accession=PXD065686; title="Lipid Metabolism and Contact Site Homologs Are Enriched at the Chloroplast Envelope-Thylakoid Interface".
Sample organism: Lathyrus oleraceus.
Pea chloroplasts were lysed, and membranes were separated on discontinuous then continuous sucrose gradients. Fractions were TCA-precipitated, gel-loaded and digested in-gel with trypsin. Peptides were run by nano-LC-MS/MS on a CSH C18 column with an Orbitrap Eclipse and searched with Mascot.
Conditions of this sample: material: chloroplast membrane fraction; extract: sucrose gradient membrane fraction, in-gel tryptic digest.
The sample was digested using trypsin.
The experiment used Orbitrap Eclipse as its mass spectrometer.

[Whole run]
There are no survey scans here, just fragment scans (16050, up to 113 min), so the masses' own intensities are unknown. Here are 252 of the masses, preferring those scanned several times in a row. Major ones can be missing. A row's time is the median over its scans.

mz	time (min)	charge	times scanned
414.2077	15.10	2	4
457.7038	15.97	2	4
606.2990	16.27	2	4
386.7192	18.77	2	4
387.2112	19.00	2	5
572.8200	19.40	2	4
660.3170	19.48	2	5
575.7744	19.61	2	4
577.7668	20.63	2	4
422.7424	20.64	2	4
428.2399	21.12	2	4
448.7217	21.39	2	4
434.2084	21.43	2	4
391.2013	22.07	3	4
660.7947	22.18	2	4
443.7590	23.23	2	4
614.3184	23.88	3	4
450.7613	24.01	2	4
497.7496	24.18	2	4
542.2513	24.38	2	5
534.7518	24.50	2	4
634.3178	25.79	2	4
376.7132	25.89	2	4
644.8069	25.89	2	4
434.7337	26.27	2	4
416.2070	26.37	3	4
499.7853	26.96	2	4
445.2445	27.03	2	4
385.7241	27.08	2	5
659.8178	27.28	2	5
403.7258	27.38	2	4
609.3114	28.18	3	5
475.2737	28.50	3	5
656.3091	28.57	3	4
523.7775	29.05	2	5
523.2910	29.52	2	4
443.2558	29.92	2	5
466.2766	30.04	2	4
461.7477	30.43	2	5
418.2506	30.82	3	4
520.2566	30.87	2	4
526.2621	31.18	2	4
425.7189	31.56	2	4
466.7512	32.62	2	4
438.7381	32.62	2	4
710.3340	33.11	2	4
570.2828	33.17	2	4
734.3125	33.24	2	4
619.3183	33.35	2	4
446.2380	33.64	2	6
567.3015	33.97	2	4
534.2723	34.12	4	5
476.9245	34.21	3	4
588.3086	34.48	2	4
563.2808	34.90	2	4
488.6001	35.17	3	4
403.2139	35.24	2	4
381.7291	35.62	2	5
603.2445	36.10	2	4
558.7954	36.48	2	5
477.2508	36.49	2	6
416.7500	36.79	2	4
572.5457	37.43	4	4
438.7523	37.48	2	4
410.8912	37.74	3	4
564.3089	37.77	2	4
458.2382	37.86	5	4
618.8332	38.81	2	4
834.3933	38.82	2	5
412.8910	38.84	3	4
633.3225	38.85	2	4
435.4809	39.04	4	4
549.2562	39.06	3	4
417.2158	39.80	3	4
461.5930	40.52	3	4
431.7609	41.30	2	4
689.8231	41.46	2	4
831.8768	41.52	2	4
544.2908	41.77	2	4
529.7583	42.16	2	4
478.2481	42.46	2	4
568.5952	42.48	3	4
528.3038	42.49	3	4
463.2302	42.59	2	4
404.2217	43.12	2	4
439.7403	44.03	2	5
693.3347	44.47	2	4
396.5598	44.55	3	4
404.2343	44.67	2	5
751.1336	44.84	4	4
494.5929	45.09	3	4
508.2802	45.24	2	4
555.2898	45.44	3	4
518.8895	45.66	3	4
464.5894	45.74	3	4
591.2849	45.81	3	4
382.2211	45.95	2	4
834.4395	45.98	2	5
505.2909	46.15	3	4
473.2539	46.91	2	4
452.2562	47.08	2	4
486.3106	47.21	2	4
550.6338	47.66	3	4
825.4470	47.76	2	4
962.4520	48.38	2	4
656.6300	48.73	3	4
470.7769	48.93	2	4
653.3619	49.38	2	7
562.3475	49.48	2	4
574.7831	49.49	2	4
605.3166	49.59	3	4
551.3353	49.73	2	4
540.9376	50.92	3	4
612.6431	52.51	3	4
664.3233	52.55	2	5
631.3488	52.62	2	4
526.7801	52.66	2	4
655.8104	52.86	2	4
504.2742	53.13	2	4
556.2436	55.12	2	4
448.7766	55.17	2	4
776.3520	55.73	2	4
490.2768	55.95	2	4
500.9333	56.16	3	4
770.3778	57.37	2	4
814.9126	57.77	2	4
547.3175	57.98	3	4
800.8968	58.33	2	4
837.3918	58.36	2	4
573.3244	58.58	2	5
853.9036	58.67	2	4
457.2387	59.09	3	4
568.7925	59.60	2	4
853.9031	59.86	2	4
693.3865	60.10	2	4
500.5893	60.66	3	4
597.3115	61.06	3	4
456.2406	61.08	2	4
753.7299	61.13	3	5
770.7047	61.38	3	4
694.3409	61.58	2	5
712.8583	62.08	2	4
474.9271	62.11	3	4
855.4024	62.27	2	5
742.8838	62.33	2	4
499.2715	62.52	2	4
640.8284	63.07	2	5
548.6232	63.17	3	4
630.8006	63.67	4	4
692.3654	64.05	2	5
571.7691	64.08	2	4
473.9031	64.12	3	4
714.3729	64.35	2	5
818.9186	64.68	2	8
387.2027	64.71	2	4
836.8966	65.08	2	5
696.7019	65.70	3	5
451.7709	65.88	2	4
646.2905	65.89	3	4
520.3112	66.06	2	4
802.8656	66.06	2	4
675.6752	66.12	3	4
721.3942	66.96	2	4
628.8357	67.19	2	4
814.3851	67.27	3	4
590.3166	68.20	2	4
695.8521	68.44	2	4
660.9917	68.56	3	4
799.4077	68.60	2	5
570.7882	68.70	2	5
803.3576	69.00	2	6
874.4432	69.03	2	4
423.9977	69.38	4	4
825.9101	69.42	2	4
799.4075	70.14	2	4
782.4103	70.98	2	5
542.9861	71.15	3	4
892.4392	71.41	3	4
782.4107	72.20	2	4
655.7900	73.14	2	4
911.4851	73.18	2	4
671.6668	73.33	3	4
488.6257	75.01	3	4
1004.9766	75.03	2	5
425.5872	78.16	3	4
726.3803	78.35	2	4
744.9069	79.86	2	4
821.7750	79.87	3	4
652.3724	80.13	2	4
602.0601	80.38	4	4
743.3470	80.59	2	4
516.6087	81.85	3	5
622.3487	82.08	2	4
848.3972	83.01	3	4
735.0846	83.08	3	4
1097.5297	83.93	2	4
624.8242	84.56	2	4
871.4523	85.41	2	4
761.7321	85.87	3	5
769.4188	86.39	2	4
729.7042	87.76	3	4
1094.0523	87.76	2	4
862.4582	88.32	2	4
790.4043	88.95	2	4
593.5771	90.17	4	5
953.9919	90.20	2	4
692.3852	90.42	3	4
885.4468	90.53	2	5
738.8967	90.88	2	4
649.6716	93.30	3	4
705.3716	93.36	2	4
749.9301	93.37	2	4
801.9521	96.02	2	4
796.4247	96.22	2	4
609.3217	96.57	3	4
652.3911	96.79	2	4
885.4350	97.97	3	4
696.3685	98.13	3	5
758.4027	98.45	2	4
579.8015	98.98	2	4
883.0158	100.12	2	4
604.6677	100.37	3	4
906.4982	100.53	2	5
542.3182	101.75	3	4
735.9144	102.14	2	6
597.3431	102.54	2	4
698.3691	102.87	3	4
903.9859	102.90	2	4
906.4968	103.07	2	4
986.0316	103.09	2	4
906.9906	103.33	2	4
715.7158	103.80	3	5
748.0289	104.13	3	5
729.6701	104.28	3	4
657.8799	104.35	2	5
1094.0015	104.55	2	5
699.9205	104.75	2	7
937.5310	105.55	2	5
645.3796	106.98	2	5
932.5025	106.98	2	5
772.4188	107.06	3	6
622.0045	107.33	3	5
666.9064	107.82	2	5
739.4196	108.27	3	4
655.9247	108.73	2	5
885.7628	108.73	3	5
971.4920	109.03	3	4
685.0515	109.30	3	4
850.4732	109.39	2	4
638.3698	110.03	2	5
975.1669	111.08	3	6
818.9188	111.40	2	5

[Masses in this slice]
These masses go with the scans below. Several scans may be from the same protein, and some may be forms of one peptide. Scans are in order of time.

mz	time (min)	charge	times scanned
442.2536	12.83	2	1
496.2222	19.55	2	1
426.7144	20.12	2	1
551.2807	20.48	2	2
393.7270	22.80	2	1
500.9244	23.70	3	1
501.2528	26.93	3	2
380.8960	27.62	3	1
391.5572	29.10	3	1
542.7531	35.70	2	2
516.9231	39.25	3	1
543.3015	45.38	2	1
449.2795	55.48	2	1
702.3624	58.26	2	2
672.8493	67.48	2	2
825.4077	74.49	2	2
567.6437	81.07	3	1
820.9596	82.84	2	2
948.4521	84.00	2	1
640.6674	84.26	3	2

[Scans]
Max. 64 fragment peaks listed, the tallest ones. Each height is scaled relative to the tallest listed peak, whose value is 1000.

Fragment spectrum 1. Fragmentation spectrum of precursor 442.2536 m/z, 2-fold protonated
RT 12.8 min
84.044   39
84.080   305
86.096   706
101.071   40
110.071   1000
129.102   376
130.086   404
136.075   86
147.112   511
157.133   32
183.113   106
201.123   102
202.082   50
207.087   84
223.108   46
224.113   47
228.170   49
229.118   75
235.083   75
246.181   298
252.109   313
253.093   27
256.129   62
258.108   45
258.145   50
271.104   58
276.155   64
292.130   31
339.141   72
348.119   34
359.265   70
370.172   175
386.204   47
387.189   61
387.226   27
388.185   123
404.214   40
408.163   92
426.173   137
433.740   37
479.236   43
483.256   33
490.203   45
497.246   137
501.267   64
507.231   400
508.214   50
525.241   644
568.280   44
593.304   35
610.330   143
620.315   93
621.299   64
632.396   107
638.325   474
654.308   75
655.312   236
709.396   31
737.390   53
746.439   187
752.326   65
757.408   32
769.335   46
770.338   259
Explained peaks: 110.071 is H immonium, 86.096 is L/I immonium, 525.241 is b5, 147.112 is y1, 638.325 is b6, 130.086 is y1-NH3, 507.231 is b5-H2O, 129.102 is y1-H2O, 252.109 is b2, 84.080 is K-NH3 immonium, 246.181 is y2, 746.439 is y7, 610.330 is a6, 426.173 is b4, 497.246 is a5, 632.396 is y6, 620.315 is b6-H2O, 408.163 is b4-H2O, 235.083 is b2-NH3, 339.141 is b3, 359.265 is y3, 621.299 is b6-NH3, 737.390 is b7, 202.082 is int NS, 508.214 is b5-NH3, 228.170 is y2-H2O, 224.113 is a2, 433.740 is precursor-NH3++, 709.396 is a7, 387.226 is int SSVI
Assignment: HNSSVIVK
Confidence: secure, 99%
Competing matches: n/a
Source protein: Large ribosomal subunit protein uL24c (RPL24, P11893)

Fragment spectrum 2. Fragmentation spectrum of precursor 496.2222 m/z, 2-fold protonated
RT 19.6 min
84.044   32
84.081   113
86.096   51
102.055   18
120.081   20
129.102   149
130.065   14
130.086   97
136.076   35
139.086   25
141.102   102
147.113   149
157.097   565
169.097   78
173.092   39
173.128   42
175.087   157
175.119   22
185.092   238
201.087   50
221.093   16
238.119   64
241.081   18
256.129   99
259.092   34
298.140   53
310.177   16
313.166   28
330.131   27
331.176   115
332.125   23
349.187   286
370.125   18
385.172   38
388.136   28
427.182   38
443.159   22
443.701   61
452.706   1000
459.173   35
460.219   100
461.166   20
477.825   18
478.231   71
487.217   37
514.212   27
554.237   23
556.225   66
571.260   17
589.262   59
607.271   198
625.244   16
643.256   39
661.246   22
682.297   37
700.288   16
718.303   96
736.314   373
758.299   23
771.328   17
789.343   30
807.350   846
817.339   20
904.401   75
Explained peaks: 452.706 is y7++, 807.350 is y6, 157.097 is a2, 736.314 is y5, 349.187 is y2, 185.092 is b2, 607.271 is y4, 129.102 is y1-H2O, 147.113 is y1, 331.176 is y2-H2O, 84.081 is K-NH3 immonium, 141.102 is int PA-CO, 460.219 is y3-H2O, 256.129 is b3, 130.086 is y1-NH3, 718.303 is y5-H2O, 169.097 is int PA, 904.401 is y7, 478.231 is y3, 556.225 is int PAEEE, 238.119 is b3-H2O, 443.701 is y7-H2O++, 589.262 is y4-H2O, 298.140 is int PAE, 201.087 is int AE, 173.092 is int AE-CO, 643.256 is b6, 385.172 is b4, 427.182 is int PAEE, 487.217 is precursor-H2O++, 459.173 is int AEEE, 259.092 is int EE, 84.044 is E-H2O immonium, 789.343 is y6-H2O, 388.136 is int EEE, 514.212 is b5, 330.131 is int AEE, 758.299 is int PAEEEW(ox), 332.125 is int EW(ox), 443.159 is int EEW(ox)-H2O, 461.166 is int EEW(ox), 102.055 is E immonium, 241.081 is int EE-H2O, 370.125 is int EEE-H2O, 625.244 is b6-H2O
Assignment: SPAEEEW(ox)K
Confidence: probable, 90%
Competing matches: n/a
Source protein: Rhodanese domain-containing protein (KIW84_052314, A0A9D4WPK6)

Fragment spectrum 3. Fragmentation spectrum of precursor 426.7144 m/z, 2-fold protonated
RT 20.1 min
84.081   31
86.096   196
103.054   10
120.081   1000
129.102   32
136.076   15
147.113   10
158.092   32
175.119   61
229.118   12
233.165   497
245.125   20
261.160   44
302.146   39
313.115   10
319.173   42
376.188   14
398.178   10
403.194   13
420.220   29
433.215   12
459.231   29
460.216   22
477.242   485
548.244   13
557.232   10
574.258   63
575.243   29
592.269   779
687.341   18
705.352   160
Explained peaks: 120.081 is F immonium, 592.269 is y6, 233.165 is a2, 477.242 is y5, 86.096 is L/I immonium, 705.352 is y7, 574.258 is y6-H2O, 175.119 is y1, 261.160 is b2, 319.173 is y3, 302.146 is y3-NH3, 158.092 is y1-NH3, 459.231 is y5-H2O, 575.243 is y6-NH3, 420.220 is y4, 460.216 is y5-NH3, 245.125 is y2-NH3, 687.341 is y7-H2O, 376.188 is b3, 403.194 is y4-NH3, 229.118 is int LD
Assignment: FLDGTGSR
Confidence: secure, 99%
Competing matches: n/a
Source protein: Protein root UVB sensitive 2 (KIW84_032055, A0A9D5B1Q2)

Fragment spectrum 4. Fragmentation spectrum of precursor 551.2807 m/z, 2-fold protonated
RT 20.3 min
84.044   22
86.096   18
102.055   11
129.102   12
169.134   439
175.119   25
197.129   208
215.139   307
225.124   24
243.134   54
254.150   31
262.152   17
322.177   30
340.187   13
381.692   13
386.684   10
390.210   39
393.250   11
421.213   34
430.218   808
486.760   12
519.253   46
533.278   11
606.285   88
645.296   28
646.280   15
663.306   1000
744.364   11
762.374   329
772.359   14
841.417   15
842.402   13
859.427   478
Explained peaks: 663.306 is y6, 430.218 is y8++, 859.427 is y8, 169.134 is int PV-CO, 762.374 is y7, 215.139 is a2, 197.129 is int PV, 606.285 is y5, 243.134 is b2, 519.253 is y4, 390.210 is y3, 421.213 is y8-H2O++, 254.150 is int PVG, 322.177 is b3-H2O, 645.296 is y6-H2O, 175.119 is y1, 225.124 is b2-H2O, 84.044 is E-H2O immonium, 86.096 is L/I immonium, 262.152 is y2, 646.280 is y6-NH3, 841.417 is y8-H2O, 340.187 is b3, 381.692 is y7++, 842.402 is y8-NH3, 486.760 is y9++, 102.055 is a1, 744.364 is y7-H2O
Assignment: ELPVGSEQSR
Confidence: secure, 99%
Competing matches: n/a
Source protein: Small ribosomal subunit protein uS4c (rps4, D5MAG9)

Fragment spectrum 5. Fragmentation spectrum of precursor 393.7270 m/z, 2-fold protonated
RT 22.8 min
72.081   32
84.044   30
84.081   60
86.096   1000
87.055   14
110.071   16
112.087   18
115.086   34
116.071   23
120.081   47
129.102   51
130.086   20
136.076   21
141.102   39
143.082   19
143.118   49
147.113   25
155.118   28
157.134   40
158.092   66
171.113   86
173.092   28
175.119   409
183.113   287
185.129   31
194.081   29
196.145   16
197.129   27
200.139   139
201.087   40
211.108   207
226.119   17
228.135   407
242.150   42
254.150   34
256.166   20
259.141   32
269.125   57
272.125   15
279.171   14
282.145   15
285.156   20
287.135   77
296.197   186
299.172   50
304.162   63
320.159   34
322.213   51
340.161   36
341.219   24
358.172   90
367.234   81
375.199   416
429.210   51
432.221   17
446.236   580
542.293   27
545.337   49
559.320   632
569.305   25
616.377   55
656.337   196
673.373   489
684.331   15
Explained peaks: 86.096 is L/I immonium, 559.320 is y5, 446.236 is y4, 375.199 is y3, 175.119 is y1, 228.135 is b2, 211.108 is b2-NH3, 656.337 is y6-NH3, 200.139 is a2, 358.172 is y3-NH3, 287.135 is y2-NH3, 158.092 is y1-NH3, 304.162 is y2, 429.210 is y4-NH3, 299.172 is int NLA, 201.087 is int AE, 157.134 is int LA-CO, 115.086 is int AA-CO, 185.129 is int LA, 84.044 is E-H2O immonium, 173.092 is int AE-CO, 542.293 is y5-NH3, 341.219 is b3, 256.166 is int LAA, 143.082 is int AA, 112.087 is R-NH3 immonium, 272.125 is int AAE, 87.055 is N immonium
Assignment: LNLAAER
Confidence: secure, 99%
Competing matches: n/a
Source protein: RRM domain-containing protein (KIW84_036254, A0A9D5B1Y1)

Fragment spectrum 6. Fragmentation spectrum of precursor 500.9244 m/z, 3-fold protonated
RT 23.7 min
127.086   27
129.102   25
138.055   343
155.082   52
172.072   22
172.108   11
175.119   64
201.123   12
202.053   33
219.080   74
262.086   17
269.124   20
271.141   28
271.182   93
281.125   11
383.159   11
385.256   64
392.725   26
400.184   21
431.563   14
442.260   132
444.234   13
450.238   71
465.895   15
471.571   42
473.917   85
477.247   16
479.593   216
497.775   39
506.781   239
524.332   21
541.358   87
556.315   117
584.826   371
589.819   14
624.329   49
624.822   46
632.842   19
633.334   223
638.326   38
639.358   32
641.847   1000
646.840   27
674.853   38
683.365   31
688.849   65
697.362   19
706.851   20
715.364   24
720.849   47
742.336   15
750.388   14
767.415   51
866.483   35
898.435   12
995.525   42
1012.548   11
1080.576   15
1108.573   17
Explained peaks: 641.847 is y11++, 584.826 is y10++, 506.781 is y8++, 633.334 is y11-NH3++, 479.593 is precursor-CH4SO+++, 442.260 is y7++, 556.315 is y9++, 271.182 is y4++, 541.358 is y4, 219.080 is b2, 385.256 is y3, 175.119 is y1, 155.082 is b2-CH4SO, 767.415 is y6-NH3, 995.525 is y8-NH3, 497.775 is y8-H2O++, 866.483 is y7-NH3, 639.358 is y5-NH3, 683.365 is y12-CH4SO++, 271.141 is int NGV, 392.725 is y6++, 715.364 is y12++, 172.072 is int NG, 524.332 is y4-NH3, 400.184 is int NGVE, 706.851 is y12-NH3++, 269.124 is b3-CH4SO, 632.842 is y11-H2O++, 262.086 is int M(ox)N, 477.247 is y12+++, 1012.548 is y8
Assignment: AM(ox)NGVEVQDRPLR
Confidence: secure, 99%
Competing matches: n/a
Source protein: RRM domain-containing protein (KIW84_036254, A0A9D5B1Y1)

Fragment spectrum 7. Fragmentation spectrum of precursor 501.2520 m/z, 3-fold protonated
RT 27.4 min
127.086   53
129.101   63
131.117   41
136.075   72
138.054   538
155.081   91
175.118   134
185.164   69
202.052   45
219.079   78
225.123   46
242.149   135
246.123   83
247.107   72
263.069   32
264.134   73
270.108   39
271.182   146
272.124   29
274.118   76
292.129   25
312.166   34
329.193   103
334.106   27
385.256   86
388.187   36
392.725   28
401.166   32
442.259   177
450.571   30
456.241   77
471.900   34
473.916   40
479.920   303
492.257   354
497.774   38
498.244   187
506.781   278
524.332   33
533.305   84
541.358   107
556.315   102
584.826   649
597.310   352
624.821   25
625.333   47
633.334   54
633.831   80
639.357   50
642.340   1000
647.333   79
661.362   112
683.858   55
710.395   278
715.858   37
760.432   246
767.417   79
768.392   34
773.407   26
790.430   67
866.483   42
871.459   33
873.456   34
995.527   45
Compared with scan 6, this peptide measures about 0.98 Da heavier. Shared peaks include scan 6's y3, y4, y4++, y6++, y7++, y8++, y9++ and y10++. Moved by the same mass, divided by the ion's charge: that scan's y11++ to 642.340, y12++ to 715.858.
Explained peaks: 642.340 is y11++, 584.826 is y10++, 479.920 is precursor-CH4SO+++, 506.781 is y8++, 442.259 is y7++, 271.182 is y4++, 175.118 is y1, 541.358 is y4, 556.315 is y9++, 155.081 is b2-CH4SO, 385.256 is y3, 633.831 is y11-NH3++, 767.417 is y6-NH3, 219.079 is b2, 683.858 is y12-CH4SO++, 633.334 is y11-H2O++, 639.357 is y5-NH3, 995.527 is y8-NH3, 866.483 is y7-NH3, 270.108 is b3-CH4SO, 497.774 is y8-H2O++, 715.858 is y12++, 524.332 is y4-NH3, 401.166 is int N(deam)GVE, 263.069 is int M(ox)N(deam), 272.124 is int N(deam)GV, 392.725 is y6++, 334.106 is b3
Assignment: AM(ox)N(deam)GVEVQDRPLR
Confidence: secure, 99%
Competing matches: n/a
Source protein: RRM domain-containing protein (KIW84_036254, A0A9D5B1Y1)

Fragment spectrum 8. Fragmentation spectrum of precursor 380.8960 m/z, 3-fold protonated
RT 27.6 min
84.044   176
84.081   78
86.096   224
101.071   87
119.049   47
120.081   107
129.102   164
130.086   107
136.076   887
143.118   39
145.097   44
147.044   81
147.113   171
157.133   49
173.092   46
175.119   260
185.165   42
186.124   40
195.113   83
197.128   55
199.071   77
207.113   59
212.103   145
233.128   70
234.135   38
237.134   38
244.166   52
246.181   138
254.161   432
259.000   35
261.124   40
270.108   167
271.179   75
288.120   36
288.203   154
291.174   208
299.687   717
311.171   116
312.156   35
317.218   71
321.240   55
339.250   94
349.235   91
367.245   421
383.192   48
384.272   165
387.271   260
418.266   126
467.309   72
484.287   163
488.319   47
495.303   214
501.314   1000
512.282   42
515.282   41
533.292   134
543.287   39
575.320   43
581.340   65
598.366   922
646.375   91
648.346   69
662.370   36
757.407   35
Explained peaks: 254.161 is b2, 367.245 is b3, 175.119 is b3-H2O++, 86.096 is L/I immonium, 495.303 is b4, 84.044 is Q-NH3 immonium, 147.113 is y1, 270.108 is int DTA-H2O, 129.102 is y1-H2O, 246.181 is y2, 533.292 is y5, 418.266 is y4, 130.086 is y1-NH3, 339.250 is a3, 349.235 is b3-H2O, 646.375 is y6, 101.071 is Q immonium, 84.081 is K-NH3 immonium, 467.309 is a4, 317.218 is y3, 515.282 is y5-H2O, 237.134 is b2-NH3, 288.120 is int DTA, 757.407 is y7-NH3
Assignment: RPIQLDTAVK
Confidence: secure, 99%
Competing matches: n/a
Source protein: Transmembrane protein (KIW84_053393, A0A9D4WT45)

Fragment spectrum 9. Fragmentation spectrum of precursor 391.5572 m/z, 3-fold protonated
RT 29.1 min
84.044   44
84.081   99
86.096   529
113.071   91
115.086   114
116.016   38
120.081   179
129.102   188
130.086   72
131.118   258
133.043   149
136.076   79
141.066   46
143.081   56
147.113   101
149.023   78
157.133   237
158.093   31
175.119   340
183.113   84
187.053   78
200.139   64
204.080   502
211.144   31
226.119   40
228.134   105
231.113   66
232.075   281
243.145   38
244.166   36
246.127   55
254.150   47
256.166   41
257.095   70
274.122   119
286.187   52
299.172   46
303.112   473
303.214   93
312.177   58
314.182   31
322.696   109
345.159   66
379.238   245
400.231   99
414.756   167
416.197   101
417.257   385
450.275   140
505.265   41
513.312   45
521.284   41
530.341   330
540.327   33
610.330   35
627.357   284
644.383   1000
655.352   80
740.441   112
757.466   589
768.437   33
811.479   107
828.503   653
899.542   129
Explained peaks: 644.383 is y5, 828.503 is y7, 757.466 is y6, 86.096 is L/I immonium, 204.080 is int C(cam)A-CO, 303.112 is int C(cam)AA, 417.257 is y3, 175.119 is y1, 530.341 is y4, 627.357 is y5-NH3, 232.075 is int C(cam)A, 379.238 is y6++, 414.756 is y7++, 133.043 is C(cam) immonium, 450.275 is y8++, 899.542 is y8, 274.122 is b2, 115.086 is int AA-CO, 740.441 is y6-NH3, 322.696 is y5++, 811.479 is y7-NH3, 228.134 is int LN, 416.197 is b4, 84.081 is K-NH3 immonium, 400.231 is y3-NH3, 303.214 is y2, 345.159 is b3, 200.139 is int LN-CO, 143.081 is int AA, 246.127 is a2, 286.187 is y2-NH3, 299.172 is int ALN, 513.312 is y4-NH3, 256.166 is int AAL, 243.145 is int NK, 158.093 is y1-NH3, 314.182 is y5-NH3++
Assignment: LC(cam)AALNINKR
Confidence: secure, 99%
Competing matches: n/a
Source protein: Protein THYLAKOID FORMATION1 (KIW84_075194, A0A9D5A1L5)

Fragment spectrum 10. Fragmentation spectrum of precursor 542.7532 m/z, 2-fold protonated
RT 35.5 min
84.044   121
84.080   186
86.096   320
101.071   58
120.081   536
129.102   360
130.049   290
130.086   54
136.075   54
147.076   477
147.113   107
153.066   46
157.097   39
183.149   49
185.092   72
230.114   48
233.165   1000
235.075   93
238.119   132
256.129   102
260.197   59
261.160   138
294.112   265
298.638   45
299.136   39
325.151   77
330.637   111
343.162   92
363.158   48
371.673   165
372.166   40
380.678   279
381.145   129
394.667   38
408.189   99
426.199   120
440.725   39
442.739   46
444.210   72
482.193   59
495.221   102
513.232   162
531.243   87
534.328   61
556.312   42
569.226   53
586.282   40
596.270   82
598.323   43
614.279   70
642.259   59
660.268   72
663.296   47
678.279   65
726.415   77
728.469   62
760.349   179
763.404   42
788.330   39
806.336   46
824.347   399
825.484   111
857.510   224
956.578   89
Explained peaks: 233.165 is a2, 120.081 is F immonium, 147.076 is y1, 824.347 is y8, 86.096 is L/I immonium, 130.049 is y1-NH3, 294.112 is y2, 760.349 is y8-CH4SO, 261.160 is b2, 238.119 is int PSA-H2O, 381.145 is y3, 84.044 is Q-NH3 immonium, 256.129 is int PSA, 235.075 is int SM(ox), 343.162 is int PSAS, 531.243 is int PSASTS, 185.092 is int PS, 444.210 is int PSAST, 482.193 is y4, 101.071 is Q immonium, 569.226 is y5, 230.114 is y2-CH4SO, 663.296 is y7-CH4SO, 806.336 is y8-H2O, 157.097 is int PS-CO
Assignment: FIPSASTSM(ox)Q
Confidence: secure, 99%
Competing matches: n/a
Source protein: Transmembrane protein (KIW84_053393, A0A9D4WT45)
Likely also present: KVEGGIAAVIK/2 at m/z 542.84, with 147.113 is y1, 260.197 is y2, 726.415 is b8, 728.469 is y8, 825.484 is b9, 857.510 is y9, 956.578 is y10

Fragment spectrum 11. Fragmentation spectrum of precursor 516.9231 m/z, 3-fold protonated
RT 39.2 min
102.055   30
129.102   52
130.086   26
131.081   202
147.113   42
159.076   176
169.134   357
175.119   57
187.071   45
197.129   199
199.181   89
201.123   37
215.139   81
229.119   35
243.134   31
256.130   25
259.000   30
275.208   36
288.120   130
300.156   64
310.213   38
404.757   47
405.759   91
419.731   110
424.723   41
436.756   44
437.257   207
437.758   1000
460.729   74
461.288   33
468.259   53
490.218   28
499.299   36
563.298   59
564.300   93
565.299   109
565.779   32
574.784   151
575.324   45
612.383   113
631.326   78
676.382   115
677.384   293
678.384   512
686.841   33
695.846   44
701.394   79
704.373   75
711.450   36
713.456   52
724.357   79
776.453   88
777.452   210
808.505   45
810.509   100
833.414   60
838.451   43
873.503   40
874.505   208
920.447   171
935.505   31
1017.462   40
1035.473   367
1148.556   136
Explained peaks: 1035.473 is y8, 131.081 is a2, 159.076 is b2, 920.447 is y7, 574.784 is y9++, 1148.556 is y9, 288.120 is b3, 724.357 is y12++, 631.326 is y10++, 704.373 is y5, 460.729 is y7++, 300.156 is int GEI, 833.414 is y6, 129.102 is y1-H2O, 695.846 is y11++, 147.113 is y1, 1017.462 is y8-H2O, 275.208 is y2, 461.288 is y3, 686.841 is y11-H2O++, 565.779 is y9-H2O++, 102.055 is E immonium, 130.086 is y1-NH3
Assignment: TGEIIDSEENWKK
Confidence: secure, 99%
Competing matches: n/a
Source protein: Large ribosomal subunit protein uL24c (RPL24, P11893)

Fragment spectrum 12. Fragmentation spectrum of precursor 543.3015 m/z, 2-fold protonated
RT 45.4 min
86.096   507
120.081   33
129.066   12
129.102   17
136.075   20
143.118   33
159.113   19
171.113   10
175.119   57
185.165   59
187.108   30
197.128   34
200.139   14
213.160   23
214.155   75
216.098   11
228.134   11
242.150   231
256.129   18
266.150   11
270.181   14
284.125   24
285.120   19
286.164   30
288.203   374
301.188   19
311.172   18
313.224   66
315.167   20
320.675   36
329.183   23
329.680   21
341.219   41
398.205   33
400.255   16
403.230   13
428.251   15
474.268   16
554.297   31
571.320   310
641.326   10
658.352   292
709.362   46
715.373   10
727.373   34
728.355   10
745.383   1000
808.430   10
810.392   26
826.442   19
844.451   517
Explained peaks: 745.383 is y7, 844.451 is y8, 86.096 is L/I immonium, 288.203 is y2, 571.320 is y5, 658.352 is y6, 242.150 is b3, 214.155 is a3, 313.224 is a4, 185.165 is int IV-CO, 175.119 is y1, 341.219 is b4, 320.675 is y6-H2O++, 727.373 is y7-H2O, 143.118 is int GI-CO, 554.297 is y5-NH3, 187.108 is int VS, 286.164 is y5++, 284.125 is int PAD, 213.160 is int IV, 329.680 is y6++, 826.442 is y8-H2O, 159.113 is int VS-CO, 256.129 is int SPA, 474.268 is y4, 400.255 is a5, 428.251 is b5, 270.181 is int GIV, 403.230 is y3, 129.066 is b2, 641.326 is y6-NH3, 728.355 is y7-NH3, 171.113 is int GI
Assignment: AGIVSSPADLR
Confidence: secure, 99%
Competing matches: n/a
Source protein: Protein root UVB sensitive 2 (KIW84_032055, A0A9D5B1Q2)

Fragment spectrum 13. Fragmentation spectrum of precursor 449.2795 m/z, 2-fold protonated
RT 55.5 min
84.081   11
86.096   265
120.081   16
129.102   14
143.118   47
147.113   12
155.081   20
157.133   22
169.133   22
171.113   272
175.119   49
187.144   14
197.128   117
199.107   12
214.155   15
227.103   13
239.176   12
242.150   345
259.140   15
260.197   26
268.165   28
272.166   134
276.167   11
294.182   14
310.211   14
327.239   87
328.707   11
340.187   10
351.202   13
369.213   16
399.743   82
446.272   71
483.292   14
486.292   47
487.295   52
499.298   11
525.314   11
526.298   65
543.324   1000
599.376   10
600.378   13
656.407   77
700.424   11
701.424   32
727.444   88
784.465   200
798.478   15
Explained peaks: 543.324 is y5, 242.150 is b3, 171.113 is b2, 86.096 is L/I immonium, 784.465 is y8, 272.166 is y5++, 727.444 is y7, 656.407 is y6, 446.272 is y4, 526.298 is y5-NH3, 175.119 is y1, 143.118 is a2, 268.165 is int LPG, 155.081 is int PG, 369.213 is int PGLT, 259.140 is y2-NH3, 214.155 is a3, 525.314 is y5-H2O, 328.707 is y6++, 276.167 is y2
Assignment: LGALPGLTR
Confidence: secure, 99%
Competing matches: n/a
Source protein: Small ribosomal subunit protein uS4c (rps4, D5MAG9)

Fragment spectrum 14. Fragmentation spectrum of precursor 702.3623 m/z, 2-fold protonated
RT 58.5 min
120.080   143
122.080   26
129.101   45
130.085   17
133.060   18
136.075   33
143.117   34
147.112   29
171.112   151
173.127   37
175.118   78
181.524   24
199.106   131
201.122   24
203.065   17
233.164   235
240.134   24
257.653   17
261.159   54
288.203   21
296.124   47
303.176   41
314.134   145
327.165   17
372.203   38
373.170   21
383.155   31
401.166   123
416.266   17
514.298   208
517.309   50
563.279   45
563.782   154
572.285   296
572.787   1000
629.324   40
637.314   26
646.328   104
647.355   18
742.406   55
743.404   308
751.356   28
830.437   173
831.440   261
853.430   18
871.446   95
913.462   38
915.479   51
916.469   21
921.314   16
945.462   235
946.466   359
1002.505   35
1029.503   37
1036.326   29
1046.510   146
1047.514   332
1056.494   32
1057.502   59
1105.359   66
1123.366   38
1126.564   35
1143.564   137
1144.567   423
Explained peaks: 743.404 is y6, 572.285 is y10++, 233.164 is a2, 945.462 is y8, 830.437 is y7, 1046.510 is y9, 314.134 is int PTD, 120.080 is F immonium, 1143.564 is y10, 401.166 is int PTDS, 175.118 is y1, 261.159 is b2, 517.309 is y4, 296.124 is int PTD-H2O, 563.279 is y10-H2O++, 303.176 is y2, 629.324 is y5-NH3, 372.203 is y6++, 416.266 is y3
Assignment: LFPTDSPETLQR
Confidence: secure, 99%
Competing matches: n/a
Source protein: Embryo defective 2759 (KIW84_053394, A0A9D5AIR1)

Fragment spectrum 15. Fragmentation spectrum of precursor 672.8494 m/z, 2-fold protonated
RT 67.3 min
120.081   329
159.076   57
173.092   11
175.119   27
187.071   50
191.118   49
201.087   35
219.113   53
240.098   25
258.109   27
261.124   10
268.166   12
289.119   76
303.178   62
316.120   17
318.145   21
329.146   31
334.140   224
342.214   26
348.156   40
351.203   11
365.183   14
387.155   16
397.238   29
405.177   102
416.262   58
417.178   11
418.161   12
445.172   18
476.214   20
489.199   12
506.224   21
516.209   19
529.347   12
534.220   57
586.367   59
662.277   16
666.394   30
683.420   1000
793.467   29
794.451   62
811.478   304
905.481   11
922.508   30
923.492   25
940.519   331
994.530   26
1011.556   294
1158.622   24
Explained peaks: 683.420 is y7, 940.519 is y9, 120.081 is F immonium, 811.478 is y8, 1011.556 is y10, 334.140 is b3, 405.177 is b4, 794.451 is y8-NH3, 303.178 is y3, 586.367 is y6, 416.262 is y4, 159.076 is a2, 534.220 is b5, 219.113 is int AF, 187.071 is b2, 191.118 is int AF-CO, 348.156 is int FAE, 201.087 is int AE, 329.146 is int AEQ, 922.508 is y9-H2O, 666.394 is y7-NH3, 258.109 is int EQ, 175.119 is y1, 342.214 is y7++, 994.530 is y10-NH3, 923.492 is y9-NH3, 240.098 is int EQ-H2O, 1158.622 is y11, 506.224 is a5, 476.214 is int FAEQ, 516.209 is b5-H2O, 662.277 is b6, 268.166 is int PGL, 529.347 is y5, 173.092 is int AE-CO
Assignment: DAFAEQPGLLGAR
Confidence: secure, 99%
Competing matches: n/a
Source protein: RRM domain-containing protein (KIW84_036254, A0A9D5B1Y1)

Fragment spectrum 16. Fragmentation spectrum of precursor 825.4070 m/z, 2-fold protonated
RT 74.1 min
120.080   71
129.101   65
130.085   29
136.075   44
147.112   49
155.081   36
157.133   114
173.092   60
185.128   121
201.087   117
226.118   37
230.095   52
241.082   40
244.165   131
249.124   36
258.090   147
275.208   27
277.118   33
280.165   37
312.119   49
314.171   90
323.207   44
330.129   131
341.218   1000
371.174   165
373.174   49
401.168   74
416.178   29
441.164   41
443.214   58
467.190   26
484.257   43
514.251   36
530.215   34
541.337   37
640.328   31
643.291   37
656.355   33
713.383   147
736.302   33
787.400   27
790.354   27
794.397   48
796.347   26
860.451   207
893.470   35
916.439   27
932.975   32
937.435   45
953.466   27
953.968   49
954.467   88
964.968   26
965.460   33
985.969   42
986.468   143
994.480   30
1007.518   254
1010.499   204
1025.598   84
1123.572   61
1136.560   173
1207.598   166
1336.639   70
Explained peaks: 341.218 is y3, 1007.518 is y9, 860.451 is y8, 1136.560 is y10, 1207.598 is y11, 713.383 is y7, 330.129 is int AEE, 244.165 is y2, 185.128 is b2, 201.087 is int AE, 157.133 is a2, 314.171 is b3, 401.168 is int AEEA, 120.080 is F immonium, 1336.639 is y12, 129.101 is y1-H2O, 173.092 is int AE-CO, 443.214 is b4, 373.174 is int GDTV, 312.119 is int AEE-H2O, 147.112 is y1, 937.435 is b8, 323.207 is y3-H2O, 541.337 is y5, 643.291 is b6, 249.124 is int EF-CO, 514.251 is b5, 656.355 is y6, 277.118 is int EF, 130.085 is y1-NH3, 790.354 is b7, 467.190 is int FFGD
Assignment: IAEEAEFFGDTVPPK
Confidence: secure, 99%
Competing matches: n/a
Source protein: Phosphotransferase (KIW84_070475, A0A9D4VGX1)

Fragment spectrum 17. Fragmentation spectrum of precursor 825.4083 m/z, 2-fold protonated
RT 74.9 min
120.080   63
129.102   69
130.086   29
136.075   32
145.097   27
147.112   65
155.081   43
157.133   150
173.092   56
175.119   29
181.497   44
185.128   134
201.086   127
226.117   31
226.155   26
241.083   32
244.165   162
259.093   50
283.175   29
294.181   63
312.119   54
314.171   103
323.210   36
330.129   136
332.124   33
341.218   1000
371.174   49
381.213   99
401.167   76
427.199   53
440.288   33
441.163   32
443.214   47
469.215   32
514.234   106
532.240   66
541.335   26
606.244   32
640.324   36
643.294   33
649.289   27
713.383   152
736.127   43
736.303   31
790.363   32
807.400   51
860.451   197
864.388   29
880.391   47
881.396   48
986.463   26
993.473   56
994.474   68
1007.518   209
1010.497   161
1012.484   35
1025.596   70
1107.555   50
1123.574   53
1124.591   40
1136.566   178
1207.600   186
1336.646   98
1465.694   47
The same precursor as scan 16. Recurring here: that scan's y3, y5, y7, y8, y9, y10, y11 and y12.
Explained peaks: 341.218 is y3, 1007.518 is y9, 860.451 is y8, 1207.600 is y11, 1136.566 is y10, 244.165 is y2, 713.383 is y7, 157.133 is a2, 330.129 is int AEE, 185.128 is b2, 201.086 is int AE, 314.171 is b3, 1336.646 is y12, 401.167 is int AEEA, 129.102 is y1-H2O, 147.112 is y1, 120.080 is F immonium, 294.181 is int VPP, 173.092 is int AE-CO, 312.119 is int AEE-H2O, 259.093 is int EE, 443.214 is b4, 1465.694 is y13, 323.210 is y3-H2O, 643.294 is b6, 440.288 is y4, 241.083 is int EE-H2O, 790.363 is b7, 130.086 is y1-NH3, 541.335 is y5, 226.155 is y2-H2O
Assignment: IAEEAEFFGDTVPPK
Confidence: secure, 99%
Competing matches: n/a
Source protein: Phosphotransferase (KIW84_070475, A0A9D4VGX1)

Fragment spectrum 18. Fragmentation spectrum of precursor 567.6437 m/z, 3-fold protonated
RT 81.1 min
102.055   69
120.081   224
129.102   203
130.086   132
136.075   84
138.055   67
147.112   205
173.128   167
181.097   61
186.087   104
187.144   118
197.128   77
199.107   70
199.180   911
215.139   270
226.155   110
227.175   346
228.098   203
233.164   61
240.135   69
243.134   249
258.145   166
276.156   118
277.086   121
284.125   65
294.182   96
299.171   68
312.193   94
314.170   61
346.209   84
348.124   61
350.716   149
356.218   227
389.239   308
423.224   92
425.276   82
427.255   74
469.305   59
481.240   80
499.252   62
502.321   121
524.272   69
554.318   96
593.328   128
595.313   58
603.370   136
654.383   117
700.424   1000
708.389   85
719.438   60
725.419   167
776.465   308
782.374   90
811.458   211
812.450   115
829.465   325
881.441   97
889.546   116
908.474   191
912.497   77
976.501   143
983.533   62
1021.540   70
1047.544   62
Explained peaks: 700.424 is y6, 199.180 is a2, 227.175 is b2, 829.465 is y7, 389.239 is y3, 215.139 is int TI, 243.134 is int LE, 356.218 is b3, 811.458 is y7-H2O, 147.112 is y1, 129.102 is y1-H2O, 725.419 is b7, 258.145 is y2-H2O, 350.716 is y6++, 976.501 is y8, 603.370 is y5, 130.086 is y1-NH3, 502.321 is y4, 277.086 is int M(ox)E, 276.156 is y2, 187.144 is int TI-CO, 654.383 is b6, 186.087 is int AN, 554.318 is int PTILE, 294.182 is int PTI-H2O, 312.193 is int PTI, 708.389 is b7-NH3, 425.276 is int PTIL, 197.128 is int TI-H2O, 912.497 is y8-CH4SO, 427.255 is int LELA, 199.107 is int PT, 524.272 is y9++, 102.055 is E immonium, 299.171 is int LAN, 1047.544 is y9, 181.097 is int PT-H2O, 348.124 is int AM(ox)E, 314.170 is int ELA, 469.305 is b4
Assignment: LLELANAM(ox)EPTILEK
Confidence: secure, 99%
Competing matches: n/a
Source protein: Protein THYLAKOID FORMATION1 (KIW84_075194, A0A9D5A1L5)

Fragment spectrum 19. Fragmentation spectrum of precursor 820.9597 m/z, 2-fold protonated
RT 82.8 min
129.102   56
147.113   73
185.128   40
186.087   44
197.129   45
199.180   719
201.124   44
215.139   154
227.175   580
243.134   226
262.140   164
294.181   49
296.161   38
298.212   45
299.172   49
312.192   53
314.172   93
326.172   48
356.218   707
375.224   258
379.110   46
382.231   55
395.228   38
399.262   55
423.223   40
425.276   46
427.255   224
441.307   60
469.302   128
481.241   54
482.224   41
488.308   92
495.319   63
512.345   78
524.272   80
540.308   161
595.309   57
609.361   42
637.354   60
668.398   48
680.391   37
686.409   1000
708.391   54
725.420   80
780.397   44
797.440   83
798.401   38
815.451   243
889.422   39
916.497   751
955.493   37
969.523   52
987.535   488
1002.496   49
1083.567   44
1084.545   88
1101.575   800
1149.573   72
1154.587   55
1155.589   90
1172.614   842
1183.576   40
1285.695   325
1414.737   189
Explained peaks: 686.409 is y6, 1172.614 is y11, 1101.575 is y10, 916.497 is y8, 199.180 is a2, 356.218 is b3, 227.175 is b2, 987.535 is y9, 1285.695 is y12, 375.224 is y3, 815.451 is y7, 243.134 is int LE, 427.255 is int LELA, 1414.737 is y13, 262.140 is y2, 215.139 is int TI, 469.302 is b4, 314.172 is int ELA, 488.308 is y4, 1155.589 is y11-NH3, 1084.545 is y10-NH3, 797.440 is y7-H2O, 725.420 is b7, 147.113 is y1, 441.307 is a4, 637.354 is b6-NH3, 129.102 is y1-H2O, 708.391 is b7-NH3, 312.192 is int PTI, 969.523 is y9-H2O, 294.181 is int PTI-H2O, 299.172 is int LAN, 668.398 is y6-H2O, 425.276 is int PTIL, 197.129 is int TI-H2O, 186.087 is int AN, 1083.567 is y10-H2O, 185.128 is int LA, 296.161 is int ELA-H2O
Assignment: LLELANATEPTILDK
Confidence: secure, 99%
Competing matches: n/a
Source protein: a variant or close relative of Protein THYLAKOID FORMATION1 (KIW84_075194, A0A9D5A1L5)

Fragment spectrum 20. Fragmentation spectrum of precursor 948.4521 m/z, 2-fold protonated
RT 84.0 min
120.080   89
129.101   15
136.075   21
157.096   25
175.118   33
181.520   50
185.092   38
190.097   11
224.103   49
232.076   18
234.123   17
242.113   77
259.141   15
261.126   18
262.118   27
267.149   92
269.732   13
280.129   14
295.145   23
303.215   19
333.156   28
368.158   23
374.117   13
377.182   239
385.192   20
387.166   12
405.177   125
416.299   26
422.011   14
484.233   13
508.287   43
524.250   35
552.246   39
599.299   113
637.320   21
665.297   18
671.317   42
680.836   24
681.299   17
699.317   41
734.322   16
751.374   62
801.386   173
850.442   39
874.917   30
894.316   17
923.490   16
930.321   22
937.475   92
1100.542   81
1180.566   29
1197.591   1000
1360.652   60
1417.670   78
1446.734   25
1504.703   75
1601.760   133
Explained peaks: 1197.591 is y10, 801.386 is y14++, 1601.760 is y14, 405.177 is int PSGY, 599.299 is y10++, 937.475 is y8, 267.149 is a2, 120.080 is F immonium, 1100.542 is y9, 1417.670 is y12, 242.113 is int PSG, 1504.703 is y13, 751.374 is y6, 1360.652 is y11, 224.103 is int PSG-H2O, 508.287 is y4, 671.317 is a6, 699.317 is b6, 850.442 is y7, 185.092 is int PS, 175.118 is y1, 874.917 is y15++, 1180.566 is y10-NH3, 157.096 is int PS-CO, 680.836 is y11++, 295.145 is b2, 136.075 is Y immonium, 665.297 is int PSGYPY, 261.126 is int YP, 681.299 is b6-H2O
Assignment: FFPSGYPYSVNEGYLR
Confidence: secure, 99%
Competing matches: n/a
Source protein: Protein root UVB sensitive 2 (KIW84_032055, A0A9D5B1Q2)

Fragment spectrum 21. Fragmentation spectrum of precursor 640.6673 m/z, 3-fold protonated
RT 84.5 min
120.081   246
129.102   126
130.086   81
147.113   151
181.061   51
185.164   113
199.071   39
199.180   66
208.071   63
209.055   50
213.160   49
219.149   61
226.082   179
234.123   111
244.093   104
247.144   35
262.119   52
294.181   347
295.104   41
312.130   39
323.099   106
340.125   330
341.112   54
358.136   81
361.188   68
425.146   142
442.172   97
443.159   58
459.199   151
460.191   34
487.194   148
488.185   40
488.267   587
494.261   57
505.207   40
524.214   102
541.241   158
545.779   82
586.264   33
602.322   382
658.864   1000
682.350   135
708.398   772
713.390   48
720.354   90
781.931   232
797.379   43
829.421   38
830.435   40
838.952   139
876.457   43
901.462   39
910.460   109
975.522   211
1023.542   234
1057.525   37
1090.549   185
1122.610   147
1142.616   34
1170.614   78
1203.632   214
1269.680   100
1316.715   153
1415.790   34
Explained peaks: 658.864 is y11++, 708.398 is y12++, 488.267 is y8++, 602.322 is y10++, 294.181 is y2, 340.125 is b3-H2O, 120.081 is F immonium, 781.931 is y13++, 1203.632 is y10, 975.522 is y8, 1090.549 is y9, 226.082 is b2-H2O, 1316.715 is y11, 147.113 is y1, 487.194 is b4-H2O, 838.952 is y14++, 129.102 is y1-H2O, 185.164 is int VI-CO, 234.123 is int NF-CO, 244.093 is b2, 720.354 is y6, 545.779 is y9++, 130.086 is y1-NH3, 358.136 is b3, 361.188 is int NFV, 219.149 is int FV-CO, 494.261 is y4, 341.112 is b3-NH3, 262.119 is int NF, 213.160 is int VI, 876.457 is y7, 505.207 is b4, 830.435 is b7, 247.144 is int FV, 1415.790 is y12, 586.264 is b5-H2O
Assignment: ENNFVILDVRPEAEFK
Confidence: secure, 99%
Competing matches: n/a
Source protein: Rhodanese domain-containing protein (KIW84_052314, A0A9D4WPK6)

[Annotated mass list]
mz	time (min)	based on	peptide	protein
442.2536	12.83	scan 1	HNSSVIVK	RPL24
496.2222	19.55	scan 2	SPAEEEW(ox)K	Rhodanese domain-containing protein (A0A9D4WPK6)
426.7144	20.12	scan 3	FLDGTGSR	Protein root UVB sensitive 2 (A0A9D5B1Q2)
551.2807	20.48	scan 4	ELPVGSEQSR	rps4
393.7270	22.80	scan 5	LNLAAER	RRM domain-containing protein (A0A9D5B1Y1)
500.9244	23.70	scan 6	AM(ox)NGVEVQDRPLR	RRM domain-containing protein (A0A9D5B1Y1)
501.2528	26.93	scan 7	AM(ox)N(deam)GVEVQDRPLR	RRM domain-containing protein (A0A9D5B1Y1)
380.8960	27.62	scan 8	RPIQLDTAVK	Transmembrane protein (A0A9D4WT45)
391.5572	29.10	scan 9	LC(cam)AALNINKR	Protein THYLAKOID FORMATION1 (A0A9D5A1L5)
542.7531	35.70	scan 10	FIPSASTSM(ox)Q	Transmembrane protein (A0A9D4WT45)
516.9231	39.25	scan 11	TGEIIDSEENWKK	RPL24
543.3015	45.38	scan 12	AGIVSSPADLR	Protein root UVB sensitive 2 (A0A9D5B1Q2)
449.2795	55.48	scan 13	LGALPGLTR	rps4
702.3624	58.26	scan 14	LFPTDSPETLQR	Embryo defective 2759 (A0A9D5AIR1)
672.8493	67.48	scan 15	DAFAEQPGLLGAR	RRM domain-containing protein (A0A9D5B1Y1)
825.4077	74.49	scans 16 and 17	IAEEAEFFGDTVPPK	Phosphotransferase (A0A9D4VGX1)
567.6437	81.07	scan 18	LLELANAM(ox)EPTILEK	Protein THYLAKOID FORMATION1 (A0A9D5A1L5)
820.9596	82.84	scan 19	LLELANATEPTILDK	a variant or close relative of Protein THYLAKOID FORMATION1 (A0A9D5A1L5)
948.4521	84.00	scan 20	FFPSGYPYSVNEGYLR	Protein root UVB sensitive 2 (A0A9D5B1Q2)
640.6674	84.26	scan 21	ENNFVILDVRPEAEFK	Rhodanese domain-containing protein (A0A9D4WPK6)

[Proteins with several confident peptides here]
- Scans 1 and 11: 2 peptides of Large ribosomal subunit protein uL24c (RPL24, P11893). These scans cover residues 99-106 and 168-180 of its 194 residues.
- Scans 2 and 21: 2 peptides of Rhodanese domain-containing protein (KIW84_052314, A0A9D4WPK6). These scans cover residues 68-75 and 100-115 of its 234 residues.
- Scans 3, 12 and 20: 3 peptides of Protein root UVB sensitive 2 (KIW84_032055, A0A9D5B1Q2). These scans cover residues 53-68, 275-285 and 404-411 of its 414 residues.
- Scans 4 and 13: 2 peptides of Small ribosomal subunit protein uS4c (rps4, D5MAG9). These scans cover residues 15-23 and 25-34 of its 197 residues.
- Scans 5, 6, 7 and 15: 3 peptides of RRM domain-containing protein (KIW84_036254, A0A9D5B1Y1). These scans cover residues 233-245 and 275-294 of its 360 residues.
- Scans 8 and 10: 2 peptides of Transmembrane protein (KIW84_053393, A0A9D4WT45). These scans cover residues 223-232 and 372-381 of its 381 residues.
- Scans 9, 18 and 19: 3 peptides of Protein THYLAKOID FORMATION1 (KIW84_075194, A0A9D5A1L5) or of its close relatives.